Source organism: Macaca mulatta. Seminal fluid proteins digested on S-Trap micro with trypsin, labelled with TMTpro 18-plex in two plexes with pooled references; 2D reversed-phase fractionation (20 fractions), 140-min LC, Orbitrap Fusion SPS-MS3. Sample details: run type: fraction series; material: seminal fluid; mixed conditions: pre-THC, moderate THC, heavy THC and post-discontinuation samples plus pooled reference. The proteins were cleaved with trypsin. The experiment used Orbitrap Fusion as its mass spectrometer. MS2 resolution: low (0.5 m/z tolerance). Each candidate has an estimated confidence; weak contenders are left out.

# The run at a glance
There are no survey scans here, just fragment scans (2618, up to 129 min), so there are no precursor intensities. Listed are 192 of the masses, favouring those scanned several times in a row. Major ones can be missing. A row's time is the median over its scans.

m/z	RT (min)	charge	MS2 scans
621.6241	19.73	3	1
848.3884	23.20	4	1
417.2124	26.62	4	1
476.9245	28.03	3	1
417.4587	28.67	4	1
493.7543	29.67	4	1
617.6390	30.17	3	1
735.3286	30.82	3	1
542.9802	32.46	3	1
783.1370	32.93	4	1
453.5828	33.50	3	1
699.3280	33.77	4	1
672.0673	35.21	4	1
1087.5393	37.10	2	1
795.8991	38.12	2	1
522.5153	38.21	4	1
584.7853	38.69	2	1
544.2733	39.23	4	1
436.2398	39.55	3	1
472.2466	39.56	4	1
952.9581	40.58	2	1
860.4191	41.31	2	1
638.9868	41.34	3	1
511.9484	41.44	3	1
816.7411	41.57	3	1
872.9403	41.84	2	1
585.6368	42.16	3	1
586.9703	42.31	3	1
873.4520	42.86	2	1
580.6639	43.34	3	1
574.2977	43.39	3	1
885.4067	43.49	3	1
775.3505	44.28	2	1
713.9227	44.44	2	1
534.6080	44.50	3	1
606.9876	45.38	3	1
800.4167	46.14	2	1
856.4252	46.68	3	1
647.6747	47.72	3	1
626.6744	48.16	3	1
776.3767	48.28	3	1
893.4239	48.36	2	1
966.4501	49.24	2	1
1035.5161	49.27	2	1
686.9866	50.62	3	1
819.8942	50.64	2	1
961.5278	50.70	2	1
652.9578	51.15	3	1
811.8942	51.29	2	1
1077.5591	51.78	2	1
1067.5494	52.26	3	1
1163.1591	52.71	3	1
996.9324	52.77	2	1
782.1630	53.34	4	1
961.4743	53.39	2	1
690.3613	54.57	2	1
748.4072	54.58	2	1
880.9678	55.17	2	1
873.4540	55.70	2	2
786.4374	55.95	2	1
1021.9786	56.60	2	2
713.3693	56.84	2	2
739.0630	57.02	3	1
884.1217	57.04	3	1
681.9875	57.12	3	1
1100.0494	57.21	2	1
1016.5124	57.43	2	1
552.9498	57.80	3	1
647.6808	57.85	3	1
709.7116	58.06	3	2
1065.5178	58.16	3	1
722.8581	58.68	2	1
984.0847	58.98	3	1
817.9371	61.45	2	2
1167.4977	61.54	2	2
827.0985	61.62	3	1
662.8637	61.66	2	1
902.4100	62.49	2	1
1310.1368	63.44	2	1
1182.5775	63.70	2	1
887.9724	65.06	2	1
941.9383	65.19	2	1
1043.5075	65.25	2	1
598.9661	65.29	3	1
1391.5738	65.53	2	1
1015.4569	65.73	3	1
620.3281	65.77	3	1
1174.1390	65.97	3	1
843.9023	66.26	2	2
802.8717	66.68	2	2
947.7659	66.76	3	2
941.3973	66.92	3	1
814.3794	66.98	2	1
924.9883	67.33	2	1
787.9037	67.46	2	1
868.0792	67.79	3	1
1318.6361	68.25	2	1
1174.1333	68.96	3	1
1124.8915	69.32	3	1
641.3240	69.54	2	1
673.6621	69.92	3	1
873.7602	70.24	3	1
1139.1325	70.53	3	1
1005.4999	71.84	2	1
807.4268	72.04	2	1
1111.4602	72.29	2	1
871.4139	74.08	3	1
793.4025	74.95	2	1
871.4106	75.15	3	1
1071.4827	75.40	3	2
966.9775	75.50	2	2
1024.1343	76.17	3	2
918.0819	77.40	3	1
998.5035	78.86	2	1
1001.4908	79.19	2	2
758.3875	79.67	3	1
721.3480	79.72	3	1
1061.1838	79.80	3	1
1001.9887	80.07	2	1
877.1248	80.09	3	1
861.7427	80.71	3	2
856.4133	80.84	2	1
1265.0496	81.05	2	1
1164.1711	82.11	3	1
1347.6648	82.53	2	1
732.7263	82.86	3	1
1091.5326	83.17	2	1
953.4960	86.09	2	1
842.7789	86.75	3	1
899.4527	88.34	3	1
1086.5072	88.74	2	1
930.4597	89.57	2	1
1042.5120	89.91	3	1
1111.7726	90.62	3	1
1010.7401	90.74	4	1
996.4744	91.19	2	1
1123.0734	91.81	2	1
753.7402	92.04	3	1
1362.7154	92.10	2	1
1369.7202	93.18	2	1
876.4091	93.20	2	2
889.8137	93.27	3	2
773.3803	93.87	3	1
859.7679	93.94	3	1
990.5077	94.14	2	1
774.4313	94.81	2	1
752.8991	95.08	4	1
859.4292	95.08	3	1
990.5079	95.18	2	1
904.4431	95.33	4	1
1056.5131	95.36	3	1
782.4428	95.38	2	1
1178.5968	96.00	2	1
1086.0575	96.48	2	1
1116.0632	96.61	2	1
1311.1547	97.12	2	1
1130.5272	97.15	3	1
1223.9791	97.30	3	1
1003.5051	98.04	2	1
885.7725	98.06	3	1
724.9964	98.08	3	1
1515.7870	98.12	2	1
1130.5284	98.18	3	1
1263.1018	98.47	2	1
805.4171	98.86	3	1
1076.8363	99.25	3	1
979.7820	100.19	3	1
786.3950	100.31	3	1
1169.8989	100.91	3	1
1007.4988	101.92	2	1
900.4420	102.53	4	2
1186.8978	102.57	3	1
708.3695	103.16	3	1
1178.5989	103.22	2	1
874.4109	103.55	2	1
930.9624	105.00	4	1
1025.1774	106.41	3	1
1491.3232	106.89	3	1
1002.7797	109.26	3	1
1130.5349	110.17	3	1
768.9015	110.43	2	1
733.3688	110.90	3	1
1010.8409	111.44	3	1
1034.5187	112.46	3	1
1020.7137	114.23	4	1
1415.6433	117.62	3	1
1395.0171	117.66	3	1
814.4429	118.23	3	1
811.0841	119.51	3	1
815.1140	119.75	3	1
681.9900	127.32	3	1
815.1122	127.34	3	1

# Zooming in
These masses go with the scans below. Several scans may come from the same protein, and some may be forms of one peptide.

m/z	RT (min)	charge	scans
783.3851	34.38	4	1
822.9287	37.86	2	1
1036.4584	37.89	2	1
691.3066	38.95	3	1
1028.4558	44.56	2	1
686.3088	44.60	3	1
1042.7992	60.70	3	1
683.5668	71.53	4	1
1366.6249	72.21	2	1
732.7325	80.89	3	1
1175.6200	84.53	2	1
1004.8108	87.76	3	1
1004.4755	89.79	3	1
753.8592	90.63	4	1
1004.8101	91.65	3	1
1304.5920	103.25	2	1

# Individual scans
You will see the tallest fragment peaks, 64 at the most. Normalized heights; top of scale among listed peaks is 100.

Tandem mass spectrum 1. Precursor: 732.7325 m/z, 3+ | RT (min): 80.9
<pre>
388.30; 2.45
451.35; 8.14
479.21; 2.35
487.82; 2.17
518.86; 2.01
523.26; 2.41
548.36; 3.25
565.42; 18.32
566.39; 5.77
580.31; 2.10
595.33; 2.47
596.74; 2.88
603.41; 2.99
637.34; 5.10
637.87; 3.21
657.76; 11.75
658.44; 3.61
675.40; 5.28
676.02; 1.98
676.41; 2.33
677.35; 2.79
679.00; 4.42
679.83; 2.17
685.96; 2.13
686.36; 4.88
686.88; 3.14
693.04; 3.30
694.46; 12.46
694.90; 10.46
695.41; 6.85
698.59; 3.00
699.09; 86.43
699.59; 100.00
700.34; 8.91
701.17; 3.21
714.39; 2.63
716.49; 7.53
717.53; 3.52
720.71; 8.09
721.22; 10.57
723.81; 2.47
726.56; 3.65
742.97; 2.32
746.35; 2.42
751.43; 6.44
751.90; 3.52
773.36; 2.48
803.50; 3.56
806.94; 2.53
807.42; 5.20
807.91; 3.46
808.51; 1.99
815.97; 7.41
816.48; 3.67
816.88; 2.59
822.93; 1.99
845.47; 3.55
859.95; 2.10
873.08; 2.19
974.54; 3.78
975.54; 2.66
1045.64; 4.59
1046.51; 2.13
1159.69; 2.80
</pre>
Labelled peaks: 451.35 [y1 +K[TMTpro]] | 565.42 [y2 +N] | 694.46 [y3 +E] | 603.41 [b3 +[TMTpro]-VQA] | 716.49 [b4 +L] | 845.47 [b5 +E] | 974.54 [b6 +E] | 1045.64 [b7 +A] | 1159.69 [b8 +N] | 580.31 [b8^2+] | 637.34 [b9^2+ +N] | 694.90 [b10^2+ +D] | 751.43 [b11^2+ +L] | 815.97 [b12^2+ +E] | 548.36 [y2-NH3] | 699.59 [b4-NH3] | 566.39 [y2 isotope] | 717.53 [b4 isotope] | 975.54 [b6 isotope] | 1046.51 [b7 isotope]
Potential peptides:
- [TMTpro]-VQALEEANNDLENK[TMTpro] at M+1 | good
Protein: Keratin, type I cytoskeletal 9 (KRT9, P35527, Homo sapiens) (or a close relative), a common contaminant

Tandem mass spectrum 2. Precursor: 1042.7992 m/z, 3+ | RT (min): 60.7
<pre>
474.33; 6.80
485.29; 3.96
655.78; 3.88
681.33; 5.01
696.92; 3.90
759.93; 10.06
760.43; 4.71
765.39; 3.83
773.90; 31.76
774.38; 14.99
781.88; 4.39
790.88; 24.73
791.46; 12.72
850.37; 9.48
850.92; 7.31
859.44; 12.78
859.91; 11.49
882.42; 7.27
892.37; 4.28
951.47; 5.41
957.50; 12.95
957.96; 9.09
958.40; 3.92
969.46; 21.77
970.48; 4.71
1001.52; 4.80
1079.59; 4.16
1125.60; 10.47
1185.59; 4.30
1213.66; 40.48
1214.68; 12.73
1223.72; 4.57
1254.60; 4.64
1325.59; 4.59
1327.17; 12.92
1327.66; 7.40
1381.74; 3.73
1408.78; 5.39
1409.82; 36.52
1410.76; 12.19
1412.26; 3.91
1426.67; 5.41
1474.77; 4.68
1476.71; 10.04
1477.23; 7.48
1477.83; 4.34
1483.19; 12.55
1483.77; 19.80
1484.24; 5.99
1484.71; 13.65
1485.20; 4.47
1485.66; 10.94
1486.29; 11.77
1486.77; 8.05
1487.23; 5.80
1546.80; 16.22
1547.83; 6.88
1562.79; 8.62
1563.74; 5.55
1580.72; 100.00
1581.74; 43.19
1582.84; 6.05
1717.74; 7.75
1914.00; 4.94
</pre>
Labelled peaks: 474.33 [y4] | 1125.60 [y9] | 1254.60 [y10 +E] | 1325.59 [y11 +A] | 1426.67 [y12 +T] | 1483.77 [y13 +G] | 1580.72 [y14 +P] | 790.88 [y14^2+] | 1717.74 [y15 +H] | 1914.00 [y17 +PV] | 957.50 [y17^2+] | 1079.59 [y19^2+ +PF] | 1223.72 [y22^2+ +SNS] | 681.33 [b3 +[TMTpro]-SC[Carbamidomethyl]E] | 882.42 [b5 +SN] | 969.46 [b6 +S] | 1213.66 [b8 +PF] | 1409.82 [b10 +PV] | 1546.80 [b11 +H] | 773.90 [b11^2+] | 1001.52 [b16^2+] | 1327.17 [b21^2+] | 1412.26 [b23^2+ +GL] | 1476.71 [b24^2+ +E] | 1562.79 [y14-H2O] | 781.88 [y14-H2O^2+] | 951.47 [b6-H2O] | 1185.59 [a8] | 1381.74 [a10] | 859.44 [y15^2+ or y23^3+] | 970.48 [b6 isotope] | 1214.68 [b8 isotope] | 1410.76 [b10 isotope] | 1547.83 [b11 isotope] | 1581.74 [y14 isotope]
Potential peptides:
- [TMTpro]-SC[Carbamidomethyl]ESNSPFPVHPGTAEC[Carbamidomethyl]C[Carbamidomethyl]TTEGLER | firm
Protein: Vitamin D-binding protein (GC, F6WR51)

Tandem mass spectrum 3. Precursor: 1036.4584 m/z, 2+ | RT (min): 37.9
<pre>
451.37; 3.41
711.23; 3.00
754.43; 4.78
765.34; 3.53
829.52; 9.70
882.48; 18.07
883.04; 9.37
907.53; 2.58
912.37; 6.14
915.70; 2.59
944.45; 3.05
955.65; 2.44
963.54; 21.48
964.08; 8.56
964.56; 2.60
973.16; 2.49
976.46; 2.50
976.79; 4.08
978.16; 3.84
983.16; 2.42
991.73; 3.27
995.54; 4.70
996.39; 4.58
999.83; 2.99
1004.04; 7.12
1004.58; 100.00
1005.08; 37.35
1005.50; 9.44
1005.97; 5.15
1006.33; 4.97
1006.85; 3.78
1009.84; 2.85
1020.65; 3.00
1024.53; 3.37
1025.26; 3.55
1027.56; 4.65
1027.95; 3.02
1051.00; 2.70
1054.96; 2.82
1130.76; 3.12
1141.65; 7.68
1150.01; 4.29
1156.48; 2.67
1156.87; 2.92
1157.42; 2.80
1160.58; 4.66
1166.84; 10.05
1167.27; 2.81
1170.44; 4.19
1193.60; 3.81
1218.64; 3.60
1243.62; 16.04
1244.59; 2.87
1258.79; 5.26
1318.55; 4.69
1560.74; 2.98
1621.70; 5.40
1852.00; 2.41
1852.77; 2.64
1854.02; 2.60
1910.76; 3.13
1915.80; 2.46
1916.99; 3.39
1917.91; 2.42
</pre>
Labelled peaks: 451.37 [y1 +K[TMTpro]] | 829.52 [y4 +C[Carbamidomethyl]M[Oxidation]A] | 944.45 [y5 +D] | 1160.58 [y7 +SE] | 754.43 [b3 +[TMTpro]-C[Carbamidomethyl]C[Carbamidomethyl]E] | 912.37 [b5 +SA] | 1243.62 [b8 +SED] | 1621.70 [b11 +C[Carbamidomethyl]M[Oxidation]A] | 1027.56 [prec-H2O^2+] | 1244.59 [b8 isotope]
Potential peptides:
- [TMTpro]-C[Carbamidomethyl]C[Carbamidomethyl]ESASEDC[Carbamidomethyl]M[Oxidation]AK[TMTpro] | good
Protein: Vitamin D-binding protein (GC, F6WR51)

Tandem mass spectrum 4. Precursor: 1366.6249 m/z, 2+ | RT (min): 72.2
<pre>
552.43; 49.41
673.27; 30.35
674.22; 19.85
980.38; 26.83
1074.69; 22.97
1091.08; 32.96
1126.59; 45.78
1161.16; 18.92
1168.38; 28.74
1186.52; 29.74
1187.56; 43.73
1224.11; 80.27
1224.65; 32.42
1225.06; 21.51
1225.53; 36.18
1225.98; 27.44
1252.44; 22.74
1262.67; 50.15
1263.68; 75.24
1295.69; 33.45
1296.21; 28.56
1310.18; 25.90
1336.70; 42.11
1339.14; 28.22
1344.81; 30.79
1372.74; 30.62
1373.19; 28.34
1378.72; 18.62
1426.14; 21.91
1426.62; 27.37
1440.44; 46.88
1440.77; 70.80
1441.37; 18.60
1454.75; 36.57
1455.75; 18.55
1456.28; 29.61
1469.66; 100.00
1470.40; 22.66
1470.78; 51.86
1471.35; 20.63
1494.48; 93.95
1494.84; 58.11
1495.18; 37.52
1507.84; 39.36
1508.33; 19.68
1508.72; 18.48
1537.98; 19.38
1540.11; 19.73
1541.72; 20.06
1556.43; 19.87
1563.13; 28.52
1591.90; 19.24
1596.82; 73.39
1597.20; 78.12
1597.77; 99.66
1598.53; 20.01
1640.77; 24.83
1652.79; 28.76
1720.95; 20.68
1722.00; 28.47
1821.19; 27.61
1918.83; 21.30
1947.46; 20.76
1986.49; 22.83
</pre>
Labelled peaks: 552.43 [y2 +TK[TMTpro]] | 1263.68 [y8] | 1378.72 [y9 +D] | 1507.84 [y10 +E] | 1722.00 [y12 +DV] | 1126.59 [b7] | 1225.53 [b8 +V] | 1469.66 [b10 +ED] | 1918.83 [b14]
Potential peptides:
- [TMTpro]-SLGEC[Carbamidomethyl]C[Carbamidomethyl]DVEDSTTC[Carbamidomethyl]FN[Deamidated]TK[TMTpro] | fair
- [TMTpro]-SLGEC[Carbamidomethyl]C[Carbamidomethyl]DVEDSTTC[Carbamidomethyl]FNTK[TMTpro] at M+1 | speculative
A deamidated peptide is hard to tell from a heavier isotope of the unmodified one.
Protein: Vitamin D-binding protein (GC, F6WR51)

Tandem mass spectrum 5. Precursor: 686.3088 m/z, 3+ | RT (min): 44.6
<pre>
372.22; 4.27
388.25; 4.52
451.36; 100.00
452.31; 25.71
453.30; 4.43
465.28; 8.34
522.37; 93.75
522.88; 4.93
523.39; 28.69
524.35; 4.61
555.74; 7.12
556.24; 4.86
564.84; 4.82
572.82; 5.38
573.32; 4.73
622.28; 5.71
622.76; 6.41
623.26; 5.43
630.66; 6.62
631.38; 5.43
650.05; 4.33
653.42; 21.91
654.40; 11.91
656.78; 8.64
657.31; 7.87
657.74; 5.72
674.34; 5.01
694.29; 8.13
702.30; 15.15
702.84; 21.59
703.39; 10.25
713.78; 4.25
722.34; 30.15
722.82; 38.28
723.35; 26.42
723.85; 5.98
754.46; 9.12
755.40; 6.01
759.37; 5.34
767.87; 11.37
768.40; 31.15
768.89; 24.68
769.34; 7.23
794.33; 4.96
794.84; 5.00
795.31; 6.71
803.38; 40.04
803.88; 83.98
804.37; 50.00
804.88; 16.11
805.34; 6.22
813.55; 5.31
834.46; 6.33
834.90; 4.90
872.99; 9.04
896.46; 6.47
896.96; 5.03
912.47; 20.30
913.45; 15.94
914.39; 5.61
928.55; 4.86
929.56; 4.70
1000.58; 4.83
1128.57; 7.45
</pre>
Labelled peaks: 451.36 [y1 +K[TMTpro]] | 522.37 [y2 +A] | 653.42 [y3 +M] | 813.55 [y4 +C[Carbamidomethyl]] | 928.55 [y5 +D] | 572.82 [y7^2+ +SE] | 465.28 [b1 +[TMTpro]-C[Carbamidomethyl]] | 754.46 [b3 +C[Carbamidomethyl]E] | 912.47 [b5 +SA] | 1128.57 [b7 +SE] | 622.28 [b8^2+ +D] | 702.30 [b9^2+ +C[Carbamidomethyl]] | 767.87 [b10^2+ +M] | 803.38 [b11^2+ +A] | 452.31 [y1 isotope] | 654.40 [y3 isotope]
Potential peptides:
- [TMTpro]-C[Carbamidomethyl]C[Carbamidomethyl]ESASEDC[Carbamidomethyl]MAK[TMTpro] at M+1 | firm
Protein: Vitamin D-binding protein (GC, F6WR51)

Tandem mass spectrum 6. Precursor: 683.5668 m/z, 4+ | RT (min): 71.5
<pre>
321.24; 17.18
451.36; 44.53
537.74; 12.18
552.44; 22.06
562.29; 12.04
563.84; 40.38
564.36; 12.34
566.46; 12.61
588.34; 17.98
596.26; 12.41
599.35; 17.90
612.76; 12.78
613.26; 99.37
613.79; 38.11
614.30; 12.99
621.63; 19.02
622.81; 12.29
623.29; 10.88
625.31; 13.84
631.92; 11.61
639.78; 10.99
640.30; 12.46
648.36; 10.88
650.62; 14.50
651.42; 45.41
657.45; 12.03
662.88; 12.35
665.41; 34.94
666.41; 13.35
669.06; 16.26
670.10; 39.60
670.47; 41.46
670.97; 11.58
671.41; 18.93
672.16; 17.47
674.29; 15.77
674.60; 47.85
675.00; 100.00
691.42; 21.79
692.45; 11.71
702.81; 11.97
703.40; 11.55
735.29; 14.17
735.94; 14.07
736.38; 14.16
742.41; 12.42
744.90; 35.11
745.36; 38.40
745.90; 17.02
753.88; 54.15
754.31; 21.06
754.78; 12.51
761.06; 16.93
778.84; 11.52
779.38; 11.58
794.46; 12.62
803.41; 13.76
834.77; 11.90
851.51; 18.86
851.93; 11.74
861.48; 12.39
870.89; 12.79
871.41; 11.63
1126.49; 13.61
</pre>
Labelled peaks: 451.36 [y1 +K[TMTpro]] | 552.44 [y2 +T] | 753.88 [y10^2+] | 803.41 [y11^2+ +V] | 562.29 [b3 +[TMTpro]-SLG] | 691.42 [b4 +E] | 851.51 [b5 +C[Carbamidomethyl]] | 1126.49 [b7 +C[Carbamidomethyl]D] | 735.29 [b10^2+ +VED] | 778.84 [b11^2+ +S] | 692.45 [b4 isotope]
Potential peptides:
- [TMTpro]-SLGEC[Carbamidomethyl]C[Carbamidomethyl]DVEDSTTC[Carbamidomethyl]FNTK[TMTpro] | firm
Protein: Vitamin D-binding protein (GC, F6WR51)

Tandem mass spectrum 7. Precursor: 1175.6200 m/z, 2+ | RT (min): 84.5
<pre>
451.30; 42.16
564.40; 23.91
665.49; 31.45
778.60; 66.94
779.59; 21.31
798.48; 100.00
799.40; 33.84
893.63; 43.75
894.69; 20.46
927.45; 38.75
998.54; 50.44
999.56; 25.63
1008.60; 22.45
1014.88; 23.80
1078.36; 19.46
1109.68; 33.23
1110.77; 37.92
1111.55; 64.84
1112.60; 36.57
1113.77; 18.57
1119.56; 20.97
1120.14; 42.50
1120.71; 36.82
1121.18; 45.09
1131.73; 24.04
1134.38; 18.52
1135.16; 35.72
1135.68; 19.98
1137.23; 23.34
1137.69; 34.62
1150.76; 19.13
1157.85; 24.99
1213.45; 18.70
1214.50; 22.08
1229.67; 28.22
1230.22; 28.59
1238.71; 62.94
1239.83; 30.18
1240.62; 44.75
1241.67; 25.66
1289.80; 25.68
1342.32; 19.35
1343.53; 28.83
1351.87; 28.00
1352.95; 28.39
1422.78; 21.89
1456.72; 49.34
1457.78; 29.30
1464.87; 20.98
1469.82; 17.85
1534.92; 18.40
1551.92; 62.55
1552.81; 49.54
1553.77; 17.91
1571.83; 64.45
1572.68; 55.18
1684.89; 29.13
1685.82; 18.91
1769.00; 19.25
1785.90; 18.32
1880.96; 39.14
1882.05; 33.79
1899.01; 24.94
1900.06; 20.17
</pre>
Labelled peaks: 451.30 [y1 +K[TMTpro]] | 665.49 [y3 +TI] | 778.60 [y4 +L] | 893.63 [y5 +D] | 1008.60 [y6 +D] | 1109.68 [y7 +T] | 1238.71 [y8 +E] | 1351.87 [y9 +I] | 1422.78 [y10 +A] | 1551.92 [y11 +E] | 798.48 [b4] | 927.45 [b5 +E] | 998.54 [b6 +A] | 1111.55 [b7 +I] | 1240.62 [b8 +E] | 1456.72 [b10 +TD] | 1571.83 [b11 +D] | 1684.89 [b12 +L] | 1785.90 [b13 +T] | 1899.01 [b14 +I] | 1534.92 [y11-NH3] | 1880.96 [b14-H2O] | 564.40 [b2-H2O or y2] | 779.59 [y4 isotope] | 799.40 [b4 isotope] | 894.69 [y5 isotope] | 999.56 [b6 isotope] | 1112.60 [b7 isotope] | 1239.83 [y8 isotope] | 1241.67 [b8 isotope] | 1352.95 [y9 isotope] | 1457.78 [b10 isotope] | 1552.81 [y11 isotope] | 1572.68 [b11 isotope] | 1685.82 [b12 isotope] | 1882.05 [b14-H2O isotope] | 1900.06 [b14 isotope]
Potential peptides:
- [TMTpro]-NYTDEAIETDDLTIK[TMTpro] at M+1 | good
Protein: Proteasome subunit alpha type (PSMA7, H9FXA8)

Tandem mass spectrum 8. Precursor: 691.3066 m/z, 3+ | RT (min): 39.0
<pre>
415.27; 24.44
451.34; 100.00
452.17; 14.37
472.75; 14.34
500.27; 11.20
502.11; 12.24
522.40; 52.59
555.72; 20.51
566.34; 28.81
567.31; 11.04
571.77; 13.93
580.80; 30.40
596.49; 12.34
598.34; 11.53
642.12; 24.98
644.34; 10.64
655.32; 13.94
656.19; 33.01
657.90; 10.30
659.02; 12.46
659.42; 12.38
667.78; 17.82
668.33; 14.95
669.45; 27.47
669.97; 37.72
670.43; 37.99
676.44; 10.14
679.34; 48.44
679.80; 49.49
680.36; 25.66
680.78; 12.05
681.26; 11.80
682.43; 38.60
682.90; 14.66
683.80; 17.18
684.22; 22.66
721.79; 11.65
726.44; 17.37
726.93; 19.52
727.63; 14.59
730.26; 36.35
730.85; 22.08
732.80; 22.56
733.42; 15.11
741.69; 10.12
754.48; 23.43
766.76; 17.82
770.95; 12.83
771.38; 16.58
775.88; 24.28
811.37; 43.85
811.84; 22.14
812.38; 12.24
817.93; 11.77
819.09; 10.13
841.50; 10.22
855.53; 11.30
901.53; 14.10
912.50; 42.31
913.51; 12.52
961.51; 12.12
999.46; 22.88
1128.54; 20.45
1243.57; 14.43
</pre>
Same neutral mass as scan 3, at another charge. Shared peaks include scan 3's b3, b5, b8 and y1.
Labelled peaks: 451.34 [y1 +K[TMTpro]] | 522.40 [y2 +A] | 669.45 [y3 +M[Oxidation]] | 415.27 [y4^2+ +C[Carbamidomethyl]] | 472.75 [y5^2+ +D] | 580.80 [y7^2+ +SE] | 754.48 [b3 +[TMTpro]-C[Carbamidomethyl]C[Carbamidomethyl]E] | 841.50 [b4 +S] | 912.50 [b5 +A] | 999.46 [b6 +S] | 500.27 [b6^2+] | 1128.54 [b7 +E] | 1243.57 [b8 +D] | 775.88 [b10^2+ +C[Carbamidomethyl]M[Oxidation]] | 811.37 [b11^2+ +A] | 726.44 [a3] | 452.17 [y1 isotope] | 913.51 [b5 isotope]
Potential peptides:
- [TMTpro]-C[Carbamidomethyl]C[Carbamidomethyl]ESASEDC[Carbamidomethyl]M[Oxidation]AK[TMTpro] | firm
Protein: Vitamin D-binding protein (GC, F6WR51)

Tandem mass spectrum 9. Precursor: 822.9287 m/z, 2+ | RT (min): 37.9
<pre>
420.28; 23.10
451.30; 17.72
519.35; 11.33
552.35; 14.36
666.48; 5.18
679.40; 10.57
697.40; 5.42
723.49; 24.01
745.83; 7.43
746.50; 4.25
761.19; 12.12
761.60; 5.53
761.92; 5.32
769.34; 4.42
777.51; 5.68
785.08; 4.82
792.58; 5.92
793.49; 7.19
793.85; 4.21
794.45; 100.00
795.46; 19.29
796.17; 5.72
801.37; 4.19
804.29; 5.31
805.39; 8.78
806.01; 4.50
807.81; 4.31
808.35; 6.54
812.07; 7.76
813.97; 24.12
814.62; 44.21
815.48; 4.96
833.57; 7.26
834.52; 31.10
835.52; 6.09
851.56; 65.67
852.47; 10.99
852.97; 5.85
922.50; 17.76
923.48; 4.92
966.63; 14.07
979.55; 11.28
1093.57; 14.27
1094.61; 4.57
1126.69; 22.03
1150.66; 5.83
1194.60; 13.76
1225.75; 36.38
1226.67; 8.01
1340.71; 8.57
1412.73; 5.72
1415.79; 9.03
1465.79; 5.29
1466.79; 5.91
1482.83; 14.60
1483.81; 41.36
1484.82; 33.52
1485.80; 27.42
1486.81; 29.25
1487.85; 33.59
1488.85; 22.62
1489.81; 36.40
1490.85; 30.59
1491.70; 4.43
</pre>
Labelled peaks: 451.30 [y1 +K[TMTpro]] | 552.35 [y2 +T] | 666.48 [y3 +N] | 723.49 [y4 +G] | 851.56 [y5 +Q] | 966.63 [y6 +D] | 1126.69 [y7 +C[Carbamidomethyl]] | 1225.75 [y8 +V] | 420.28 [b1 +[TMTpro]-D] | 519.35 [b2 +V] | 679.40 [b3 +C[Carbamidomethyl]] | 794.45 [b4 +D] | 922.50 [b5 +Q] | 979.55 [b6 +G] | 1093.57 [b7 +N] | 1194.60 [b8 +T] | 833.57 [y5-H2O] | 834.52 [y5-NH3] | 813.97 [prec-H2O^2+] | 795.46 [b4 isotope] | 835.52 [y5-NH3 isotope] | 852.47 [y5 isotope] | 923.48 [b5 isotope] | 1094.61 [b7 isotope] | 1226.67 [y8 isotope]
Potential peptides:
- [TMTpro]-DVC[Carbamidomethyl]DQGNTK[TMTpro] | firm
Protein: Vitamin D-binding protein (GC, F6WR51)

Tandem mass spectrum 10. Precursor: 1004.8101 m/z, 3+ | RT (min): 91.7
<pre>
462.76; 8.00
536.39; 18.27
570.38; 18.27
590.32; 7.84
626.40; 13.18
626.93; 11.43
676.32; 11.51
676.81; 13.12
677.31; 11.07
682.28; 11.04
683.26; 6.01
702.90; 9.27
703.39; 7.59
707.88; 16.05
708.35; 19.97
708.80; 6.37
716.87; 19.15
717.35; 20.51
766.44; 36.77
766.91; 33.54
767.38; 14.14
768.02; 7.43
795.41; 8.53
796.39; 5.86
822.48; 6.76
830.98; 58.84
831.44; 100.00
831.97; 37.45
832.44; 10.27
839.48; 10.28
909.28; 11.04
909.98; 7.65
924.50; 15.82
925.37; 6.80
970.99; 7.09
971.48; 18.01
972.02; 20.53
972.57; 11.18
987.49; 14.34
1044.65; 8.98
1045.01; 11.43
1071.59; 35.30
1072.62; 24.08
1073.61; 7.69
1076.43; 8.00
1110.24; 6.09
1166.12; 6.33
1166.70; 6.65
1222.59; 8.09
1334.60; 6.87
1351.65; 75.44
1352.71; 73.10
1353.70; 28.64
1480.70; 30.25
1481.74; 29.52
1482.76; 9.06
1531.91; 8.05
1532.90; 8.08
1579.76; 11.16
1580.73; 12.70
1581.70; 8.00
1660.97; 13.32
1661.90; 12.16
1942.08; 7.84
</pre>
Labelled peaks: 682.28 [y5] | 795.41 [y6 +I] | 924.50 [y7 +E] | 462.76 [y7^2+] | 1351.65 [y11] | 676.32 [y11^2+] | 1480.70 [y12 +E] | 1579.76 [y13 +V] | 970.99 [y16^2+ +PTY] | 1044.65 [y17^2+ +F] | 570.38 [b2 +[TMTpro]-HQ] | 717.35 [b9^2+] | 766.91 [b10^2+ +V] | 831.44 [b11^2+ +E] | 987.49 [b14^2+ +PTN] | 1166.12 [b17^2+ +DEI] | 1334.60 [y11-NH3] | 822.48 [b11-H2O^2+] | 683.26 [y5 isotope] | 1352.71 [y11 isotope] | 1481.74 [y12 isotope] | 1580.73 [y13 isotope]
Potential peptides:
- [TMTpro]-HQPQ[Deamidated]EFPTYVEPTNDEIC[Carbamidomethyl]EAFR | tentative
- [TMTpro]-HQPQEFPTYVEPTN[Deamidated]DEIC[Carbamidomethyl]EAFR | speculative
- [TMTpro]-HQ[Deamidated]PQEFPTYVEPTNDEIC[Carbamidomethyl]EAFR | speculative
Too few site-determining ions to place the modification firmly.
Protein: Vitamin D-binding protein (GC, F6WR51), if the peptide is right

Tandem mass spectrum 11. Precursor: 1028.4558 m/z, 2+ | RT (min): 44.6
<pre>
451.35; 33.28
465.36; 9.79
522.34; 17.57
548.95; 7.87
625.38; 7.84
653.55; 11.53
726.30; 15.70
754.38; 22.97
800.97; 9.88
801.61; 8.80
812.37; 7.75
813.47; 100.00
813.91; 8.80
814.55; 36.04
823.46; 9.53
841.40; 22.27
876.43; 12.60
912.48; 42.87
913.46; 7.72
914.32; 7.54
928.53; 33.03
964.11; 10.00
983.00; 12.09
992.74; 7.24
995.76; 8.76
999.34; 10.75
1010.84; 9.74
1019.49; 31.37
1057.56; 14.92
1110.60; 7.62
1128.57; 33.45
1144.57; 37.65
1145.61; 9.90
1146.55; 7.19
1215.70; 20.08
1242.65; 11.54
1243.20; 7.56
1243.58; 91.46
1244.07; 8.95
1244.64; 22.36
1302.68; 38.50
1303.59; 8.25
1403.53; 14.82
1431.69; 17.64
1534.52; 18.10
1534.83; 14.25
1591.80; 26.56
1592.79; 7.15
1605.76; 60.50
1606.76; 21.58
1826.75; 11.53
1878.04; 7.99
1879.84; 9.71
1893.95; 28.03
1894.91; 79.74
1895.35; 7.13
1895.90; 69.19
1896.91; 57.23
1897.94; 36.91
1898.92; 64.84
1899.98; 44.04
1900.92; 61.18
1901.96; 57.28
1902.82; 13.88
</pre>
Relative to scan 8, the neutral mass is about 16.00 Da lighter. Recurring here: scan 8's b3, b4, b5, b7, b8, y1 and y2. Moved by the same mass: that scan's y3 to 653.55.
Labelled peaks: 451.35 [y1 +K[TMTpro]] | 522.34 [y2 +A] | 653.55 [y3 +M] | 813.47 [y4 +C[Carbamidomethyl]] | 928.53 [y5 +D] | 1057.56 [y6 +E] | 1144.57 [y7 +S] | 1215.70 [y8 +A] | 1302.68 [y9 +S] | 1431.69 [y10 +E] | 1591.80 [y11 +C[Carbamidomethyl]] | 465.36 [b1 +[TMTpro]-C[Carbamidomethyl]] | 625.38 [b2 +C[Carbamidomethyl]] | 754.38 [b3 +E] | 841.40 [b4 +S] | 912.48 [b5 +A] | 1128.57 [b7 +SE] | 1243.58 [b8 +D] | 1403.53 [b9 +C[Carbamidomethyl]] | 1534.52 [b10 +M] | 1605.76 [b11 +A] | 823.46 [b4-H2O] | 1110.60 [b7-H2O] | 726.30 [a3] | 1019.49 [prec-H2O^2+] | 913.46 [b5 isotope] | 1145.61 [y7 isotope] | 1303.59 [y9 isotope] | 1592.79 [y11 isotope] | 1606.76 [b11 isotope]
Potential peptides:
- [TMTpro]-C[Carbamidomethyl]C[Carbamidomethyl]ESASEDC[Carbamidomethyl]MAK[TMTpro] | firm
Protein: Vitamin D-binding protein (GC, F6WR51)

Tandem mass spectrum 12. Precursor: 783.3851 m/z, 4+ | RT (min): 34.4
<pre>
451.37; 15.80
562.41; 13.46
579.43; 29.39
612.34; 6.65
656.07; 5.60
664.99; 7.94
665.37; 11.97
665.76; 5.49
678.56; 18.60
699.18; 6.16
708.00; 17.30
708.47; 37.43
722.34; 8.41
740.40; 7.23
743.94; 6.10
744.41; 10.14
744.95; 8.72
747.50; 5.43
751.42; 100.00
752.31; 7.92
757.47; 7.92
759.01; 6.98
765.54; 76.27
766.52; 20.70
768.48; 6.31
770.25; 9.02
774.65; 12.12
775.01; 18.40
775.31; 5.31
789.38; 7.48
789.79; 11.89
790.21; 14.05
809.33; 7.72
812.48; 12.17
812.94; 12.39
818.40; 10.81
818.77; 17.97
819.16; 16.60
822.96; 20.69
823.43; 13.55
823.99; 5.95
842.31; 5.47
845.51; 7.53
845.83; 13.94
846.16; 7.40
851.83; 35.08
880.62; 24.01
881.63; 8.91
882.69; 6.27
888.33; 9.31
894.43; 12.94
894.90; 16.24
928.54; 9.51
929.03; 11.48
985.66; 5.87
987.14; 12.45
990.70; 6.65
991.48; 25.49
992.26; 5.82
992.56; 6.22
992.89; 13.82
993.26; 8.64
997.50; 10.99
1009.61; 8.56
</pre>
Labelled peaks: none
Potential peptides: no reliable match

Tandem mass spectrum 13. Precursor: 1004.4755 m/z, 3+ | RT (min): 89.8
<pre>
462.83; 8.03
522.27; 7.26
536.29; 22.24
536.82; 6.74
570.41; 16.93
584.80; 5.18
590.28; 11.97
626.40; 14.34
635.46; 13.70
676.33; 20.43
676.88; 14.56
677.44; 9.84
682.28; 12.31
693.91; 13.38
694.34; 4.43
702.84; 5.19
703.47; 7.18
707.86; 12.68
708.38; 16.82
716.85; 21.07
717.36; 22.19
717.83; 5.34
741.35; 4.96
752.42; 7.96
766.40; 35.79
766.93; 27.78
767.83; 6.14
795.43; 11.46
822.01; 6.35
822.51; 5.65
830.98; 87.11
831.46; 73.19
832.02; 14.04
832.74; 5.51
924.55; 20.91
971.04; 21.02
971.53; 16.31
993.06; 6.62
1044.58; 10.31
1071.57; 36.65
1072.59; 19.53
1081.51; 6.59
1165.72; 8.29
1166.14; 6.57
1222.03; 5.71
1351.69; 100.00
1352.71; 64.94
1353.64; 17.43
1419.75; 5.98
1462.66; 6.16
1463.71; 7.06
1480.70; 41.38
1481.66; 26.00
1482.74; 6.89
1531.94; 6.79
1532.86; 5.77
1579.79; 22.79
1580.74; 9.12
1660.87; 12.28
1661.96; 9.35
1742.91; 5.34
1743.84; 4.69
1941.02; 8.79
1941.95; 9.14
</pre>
Labelled peaks: 522.27 [y4] | 682.28 [y5 +C[Carbamidomethyl]] | 795.43 [y6 +I] | 1351.69 [y11] | 676.33 [y11^2+] | 1480.70 [y12 +E] | 1579.79 [y13 +V] | 1742.91 [y14 +Y] | 1941.02 [y16 +PT] | 971.04 [y16^2+] | 570.41 [b2 +[TMTpro]-HQ] | 1071.57 [b6] | 536.29 [b6^2+] | 584.80 [b7^2+ +P] | 635.46 [b8^2+ +T] | 716.85 [b9^2+ +Y] | 1531.94 [b10 +V] | 766.40 [b10^2+] | 1660.87 [b11 +E] | 830.98 [b11^2+] | 1165.72 [b17^2+] | 1462.66 [y12-H2O] | 1463.71 [y12-NH3] | 822.01 [b11-H2O^2+] | 462.83 [b5^2+ or y7^2+] | 924.55 [b5 or y7] | 1044.58 [y17^2+ or b15^2+] | 1072.59 [b6 isotope] | 1352.71 [y11 isotope] | 1481.66 [y12 isotope] | 1532.86 [b10 isotope] | 1580.74 [y13 isotope] | 1661.96 [b11 isotope] | 1743.84 [y14 isotope] | 1941.95 [y16 isotope]
Potential peptides:
- [TMTpro]-HQPQEFPTYVEPTNDEIC[Carbamidomethyl]EAFR | firm
Protein: Vitamin D-binding protein (GC, F6WR51)

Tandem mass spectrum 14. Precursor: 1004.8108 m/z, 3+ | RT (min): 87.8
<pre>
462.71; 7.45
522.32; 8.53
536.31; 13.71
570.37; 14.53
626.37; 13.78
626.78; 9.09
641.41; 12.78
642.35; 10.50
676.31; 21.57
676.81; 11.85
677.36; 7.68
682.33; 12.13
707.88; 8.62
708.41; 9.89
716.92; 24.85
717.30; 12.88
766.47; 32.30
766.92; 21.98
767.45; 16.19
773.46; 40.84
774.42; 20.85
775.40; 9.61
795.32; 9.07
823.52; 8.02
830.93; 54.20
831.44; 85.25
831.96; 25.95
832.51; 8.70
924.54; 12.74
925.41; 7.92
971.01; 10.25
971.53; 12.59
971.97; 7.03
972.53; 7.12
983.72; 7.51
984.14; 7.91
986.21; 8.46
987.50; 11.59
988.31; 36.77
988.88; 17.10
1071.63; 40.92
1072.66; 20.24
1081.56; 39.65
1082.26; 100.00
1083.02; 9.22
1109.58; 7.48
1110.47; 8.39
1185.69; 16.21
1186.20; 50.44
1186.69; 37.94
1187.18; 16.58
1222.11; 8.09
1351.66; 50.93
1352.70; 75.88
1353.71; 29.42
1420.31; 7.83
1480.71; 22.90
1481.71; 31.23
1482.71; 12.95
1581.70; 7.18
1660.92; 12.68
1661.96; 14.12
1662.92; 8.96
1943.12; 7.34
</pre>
Labelled peaks: 522.32 [y4] | 682.33 [y5 +C[Carbamidomethyl]] | 1351.66 [y11] | 676.31 [y11^2+] | 1480.71 [y12 +E] | 971.01 [y16^2+] | 570.37 [b2 +[TMTpro]-HQ] | 1071.63 [b6] | 536.31 [b6^2+] | 716.92 [b9^2+ +PTY] | 766.47 [b10^2+ +V] | 1660.92 [b11 +E] | 830.93 [b11^2+] | 795.32 [y6 or b4] | 924.54 [y7 or b5] | 1072.66 [b6 isotope] | 1661.96 [b11 isotope]
Potential peptides:
- [TMTpro]-HQPQEFPTYVEPTNDEIC[Carbamidomethyl]EAFR at M+1 | fair
- [TMTpro]-HQPQ[Deamidated]EFPTYVEPTNDEIC[Carbamidomethyl]EAFR | speculative
- [TMTpro]-HQPQEFPTYVEPTN[Deamidated]DEIC[Carbamidomethyl]EAFR | speculative
Protein: Vitamin D-binding protein (GC, F6WR51)

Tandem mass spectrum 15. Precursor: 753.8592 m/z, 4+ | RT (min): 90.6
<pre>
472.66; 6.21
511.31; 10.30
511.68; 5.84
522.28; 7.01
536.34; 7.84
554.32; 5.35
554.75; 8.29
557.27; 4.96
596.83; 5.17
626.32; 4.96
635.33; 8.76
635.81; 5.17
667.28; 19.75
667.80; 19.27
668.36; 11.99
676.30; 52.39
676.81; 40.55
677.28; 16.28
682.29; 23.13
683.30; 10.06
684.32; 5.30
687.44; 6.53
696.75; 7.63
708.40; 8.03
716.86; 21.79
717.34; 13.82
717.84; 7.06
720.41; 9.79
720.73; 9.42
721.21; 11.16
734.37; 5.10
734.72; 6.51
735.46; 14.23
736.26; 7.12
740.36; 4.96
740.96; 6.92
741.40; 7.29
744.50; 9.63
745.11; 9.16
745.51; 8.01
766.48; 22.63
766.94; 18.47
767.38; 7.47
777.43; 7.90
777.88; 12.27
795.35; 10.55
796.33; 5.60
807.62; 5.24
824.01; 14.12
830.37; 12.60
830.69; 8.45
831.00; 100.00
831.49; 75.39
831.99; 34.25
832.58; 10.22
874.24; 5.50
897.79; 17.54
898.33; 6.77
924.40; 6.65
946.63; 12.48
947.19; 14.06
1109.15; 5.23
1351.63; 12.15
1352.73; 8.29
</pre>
Labelled peaks: 522.28 [y4] | 682.29 [y5 +C[Carbamidomethyl]] | 1351.63 [y11] | 676.30 [y11^2+] | 740.96 [y12^2+ +E] | 667.28 [b3 +[TMTpro]-HQP] | 536.34 [b6^2+ +QEF] | 635.33 [b8^2+ +PT] | 716.86 [b9^2+ +Y] | 766.48 [b10^2+ +V] | 831.00 [b11^2+ +E] | 795.35 [y6 or b4] | 683.30 [y5 isotope] | 1352.73 [y11 isotope]
Potential peptides:
- [TMTpro]-HQPQEFPTYVEPTNDEIC[Carbamidomethyl]EAFR at M+1 | good
Protein: Vitamin D-binding protein (GC, F6WR51)

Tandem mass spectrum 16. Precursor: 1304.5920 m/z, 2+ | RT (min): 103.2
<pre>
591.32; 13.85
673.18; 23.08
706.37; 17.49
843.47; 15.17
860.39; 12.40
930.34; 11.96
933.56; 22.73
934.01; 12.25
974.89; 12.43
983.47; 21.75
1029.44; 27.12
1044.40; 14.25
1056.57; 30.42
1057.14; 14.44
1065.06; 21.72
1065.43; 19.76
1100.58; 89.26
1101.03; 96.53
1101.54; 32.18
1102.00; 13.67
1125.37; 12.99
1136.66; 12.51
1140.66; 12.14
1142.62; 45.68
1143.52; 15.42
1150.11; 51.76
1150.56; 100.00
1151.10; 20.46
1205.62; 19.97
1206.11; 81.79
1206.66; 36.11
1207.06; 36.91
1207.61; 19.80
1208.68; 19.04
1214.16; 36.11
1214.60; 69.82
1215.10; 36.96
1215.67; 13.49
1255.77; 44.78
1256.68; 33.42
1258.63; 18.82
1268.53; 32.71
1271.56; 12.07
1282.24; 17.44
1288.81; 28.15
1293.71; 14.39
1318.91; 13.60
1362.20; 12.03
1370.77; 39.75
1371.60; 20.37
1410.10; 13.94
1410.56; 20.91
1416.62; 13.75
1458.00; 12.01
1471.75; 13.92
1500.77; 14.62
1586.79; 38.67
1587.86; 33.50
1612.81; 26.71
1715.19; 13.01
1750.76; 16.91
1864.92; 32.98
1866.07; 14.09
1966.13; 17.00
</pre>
Labelled peaks: 591.32 [b3 +[TMTpro]-GND] | 706.37 [b4 +D] | 843.47 [b5 +H] | 1029.44 [b6 +W] | 1142.62 [b7 +I] | 1255.77 [b8 +I] | 1370.77 [b9 +D] | 1471.75 [b10 +T] | 1586.79 [b11 +D] | 1864.92 [b13 +YD] | 983.47 [b14^2+ +T] | 1065.06 [b15^2+ +Y] | 1100.58 [b16^2+ +A] | 1150.11 [b17^2+ +V] | 1214.16 [b18^2+ +Q] | 1143.52 [b7 isotope] | 1256.68 [b8 isotope] | 1371.60 [b9 isotope] | 1587.86 [b11 isotope] | 1866.07 [b13 isotope]
Potential peptides:
- [TMTpro]-GNDDHWIIDTDYDTYAVQY | firm
Protein: Retinol-binding protein 4 (RBP4, F7GF01)

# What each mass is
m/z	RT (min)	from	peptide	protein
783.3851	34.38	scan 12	unknown	-
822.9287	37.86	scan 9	[TMTpro]-DVC[Carbamidomethyl]DQGNTK[TMTpro]	Vitamin D-binding protein (F6WR51)
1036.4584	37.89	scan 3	[TMTpro]-C[Carbamidomethyl]C[Carbamidomethyl]ESASEDC[Carbamidomethyl]M[Oxidation]AK[TMTpro]	Vitamin D-binding protein (F6WR51)
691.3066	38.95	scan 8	[TMTpro]-C[Carbamidomethyl]C[Carbamidomethyl]ESASEDC[Carbamidomethyl]M[Oxidation]AK[TMTpro]	Vitamin D-binding protein (F6WR51)
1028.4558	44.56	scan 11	[TMTpro]-C[Carbamidomethyl]C[Carbamidomethyl]ESASEDC[Carbamidomethyl]MAK[TMTpro]	Vitamin D-binding protein (F6WR51)
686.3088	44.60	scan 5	[TMTpro]-C[Carbamidomethyl]C[Carbamidomethyl]ESASEDC[Carbamidomethyl]MAK[TMTpro] at M+1	Vitamin D-binding protein (F6WR51)
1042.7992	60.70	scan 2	[TMTpro]-SC[Carbamidomethyl]ESNSPFPVHPGTAEC[Carbamidomethyl]C[Carbamidomethyl]TTEGLER	Vitamin D-binding protein (F6WR51)
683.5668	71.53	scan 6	[TMTpro]-SLGEC[Carbamidomethyl]C[Carbamidomethyl]DVEDSTTC[Carbamidomethyl]FNTK[TMTpro]	Vitamin D-binding protein (F6WR51)
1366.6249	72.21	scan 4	[TMTpro]-SLGEC[Carbamidomethyl]C[Carbamidomethyl]DVEDSTTC[Carbamidomethyl]FN[Deamidated]TK[TMTpro] (uncertain)	Vitamin D-binding protein (F6WR51)
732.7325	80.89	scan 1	[TMTpro]-VQALEEANNDLENK[TMTpro] at M+1	KRT9 of Homo sapiens (or a close relative), a contaminant
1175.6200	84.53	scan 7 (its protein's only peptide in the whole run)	[TMTpro]-NYTDEAIETDDLTIK[TMTpro] at M+1	PSMA7 (rests on one peptide)
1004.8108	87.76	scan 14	[TMTpro]-HQPQEFPTYVEPTNDEIC[Carbamidomethyl]EAFR at M+1 (modification uncertain)	Vitamin D-binding protein (F6WR51)
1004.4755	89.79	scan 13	[TMTpro]-HQPQEFPTYVEPTNDEIC[Carbamidomethyl]EAFR	Vitamin D-binding protein (F6WR51)
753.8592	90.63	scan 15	[TMTpro]-HQPQEFPTYVEPTNDEIC[Carbamidomethyl]EAFR at M+1	Vitamin D-binding protein (F6WR51)
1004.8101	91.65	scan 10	[TMTpro]-HQPQ[Deamidated]EFPTYVEPTNDEIC[Carbamidomethyl]EAFR (uncertain)	Vitamin D-binding protein (F6WR51), if the peptide is right
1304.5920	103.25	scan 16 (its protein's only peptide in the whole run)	[TMTpro]-GNDDHWIIDTDYDTYAVQY	RBP4 (rests on one peptide)

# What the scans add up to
- Scans 2, 3, 4, 5, 6, 8, 9, 11, 13, 14 and 15: 5 peptides of Vitamin D-binding protein (GC, F6WR51). These scans cover residues 111-135, 144-165, 281-292, 349-357 and 387-404 of its 509 residues. Scan 10 may belong here too.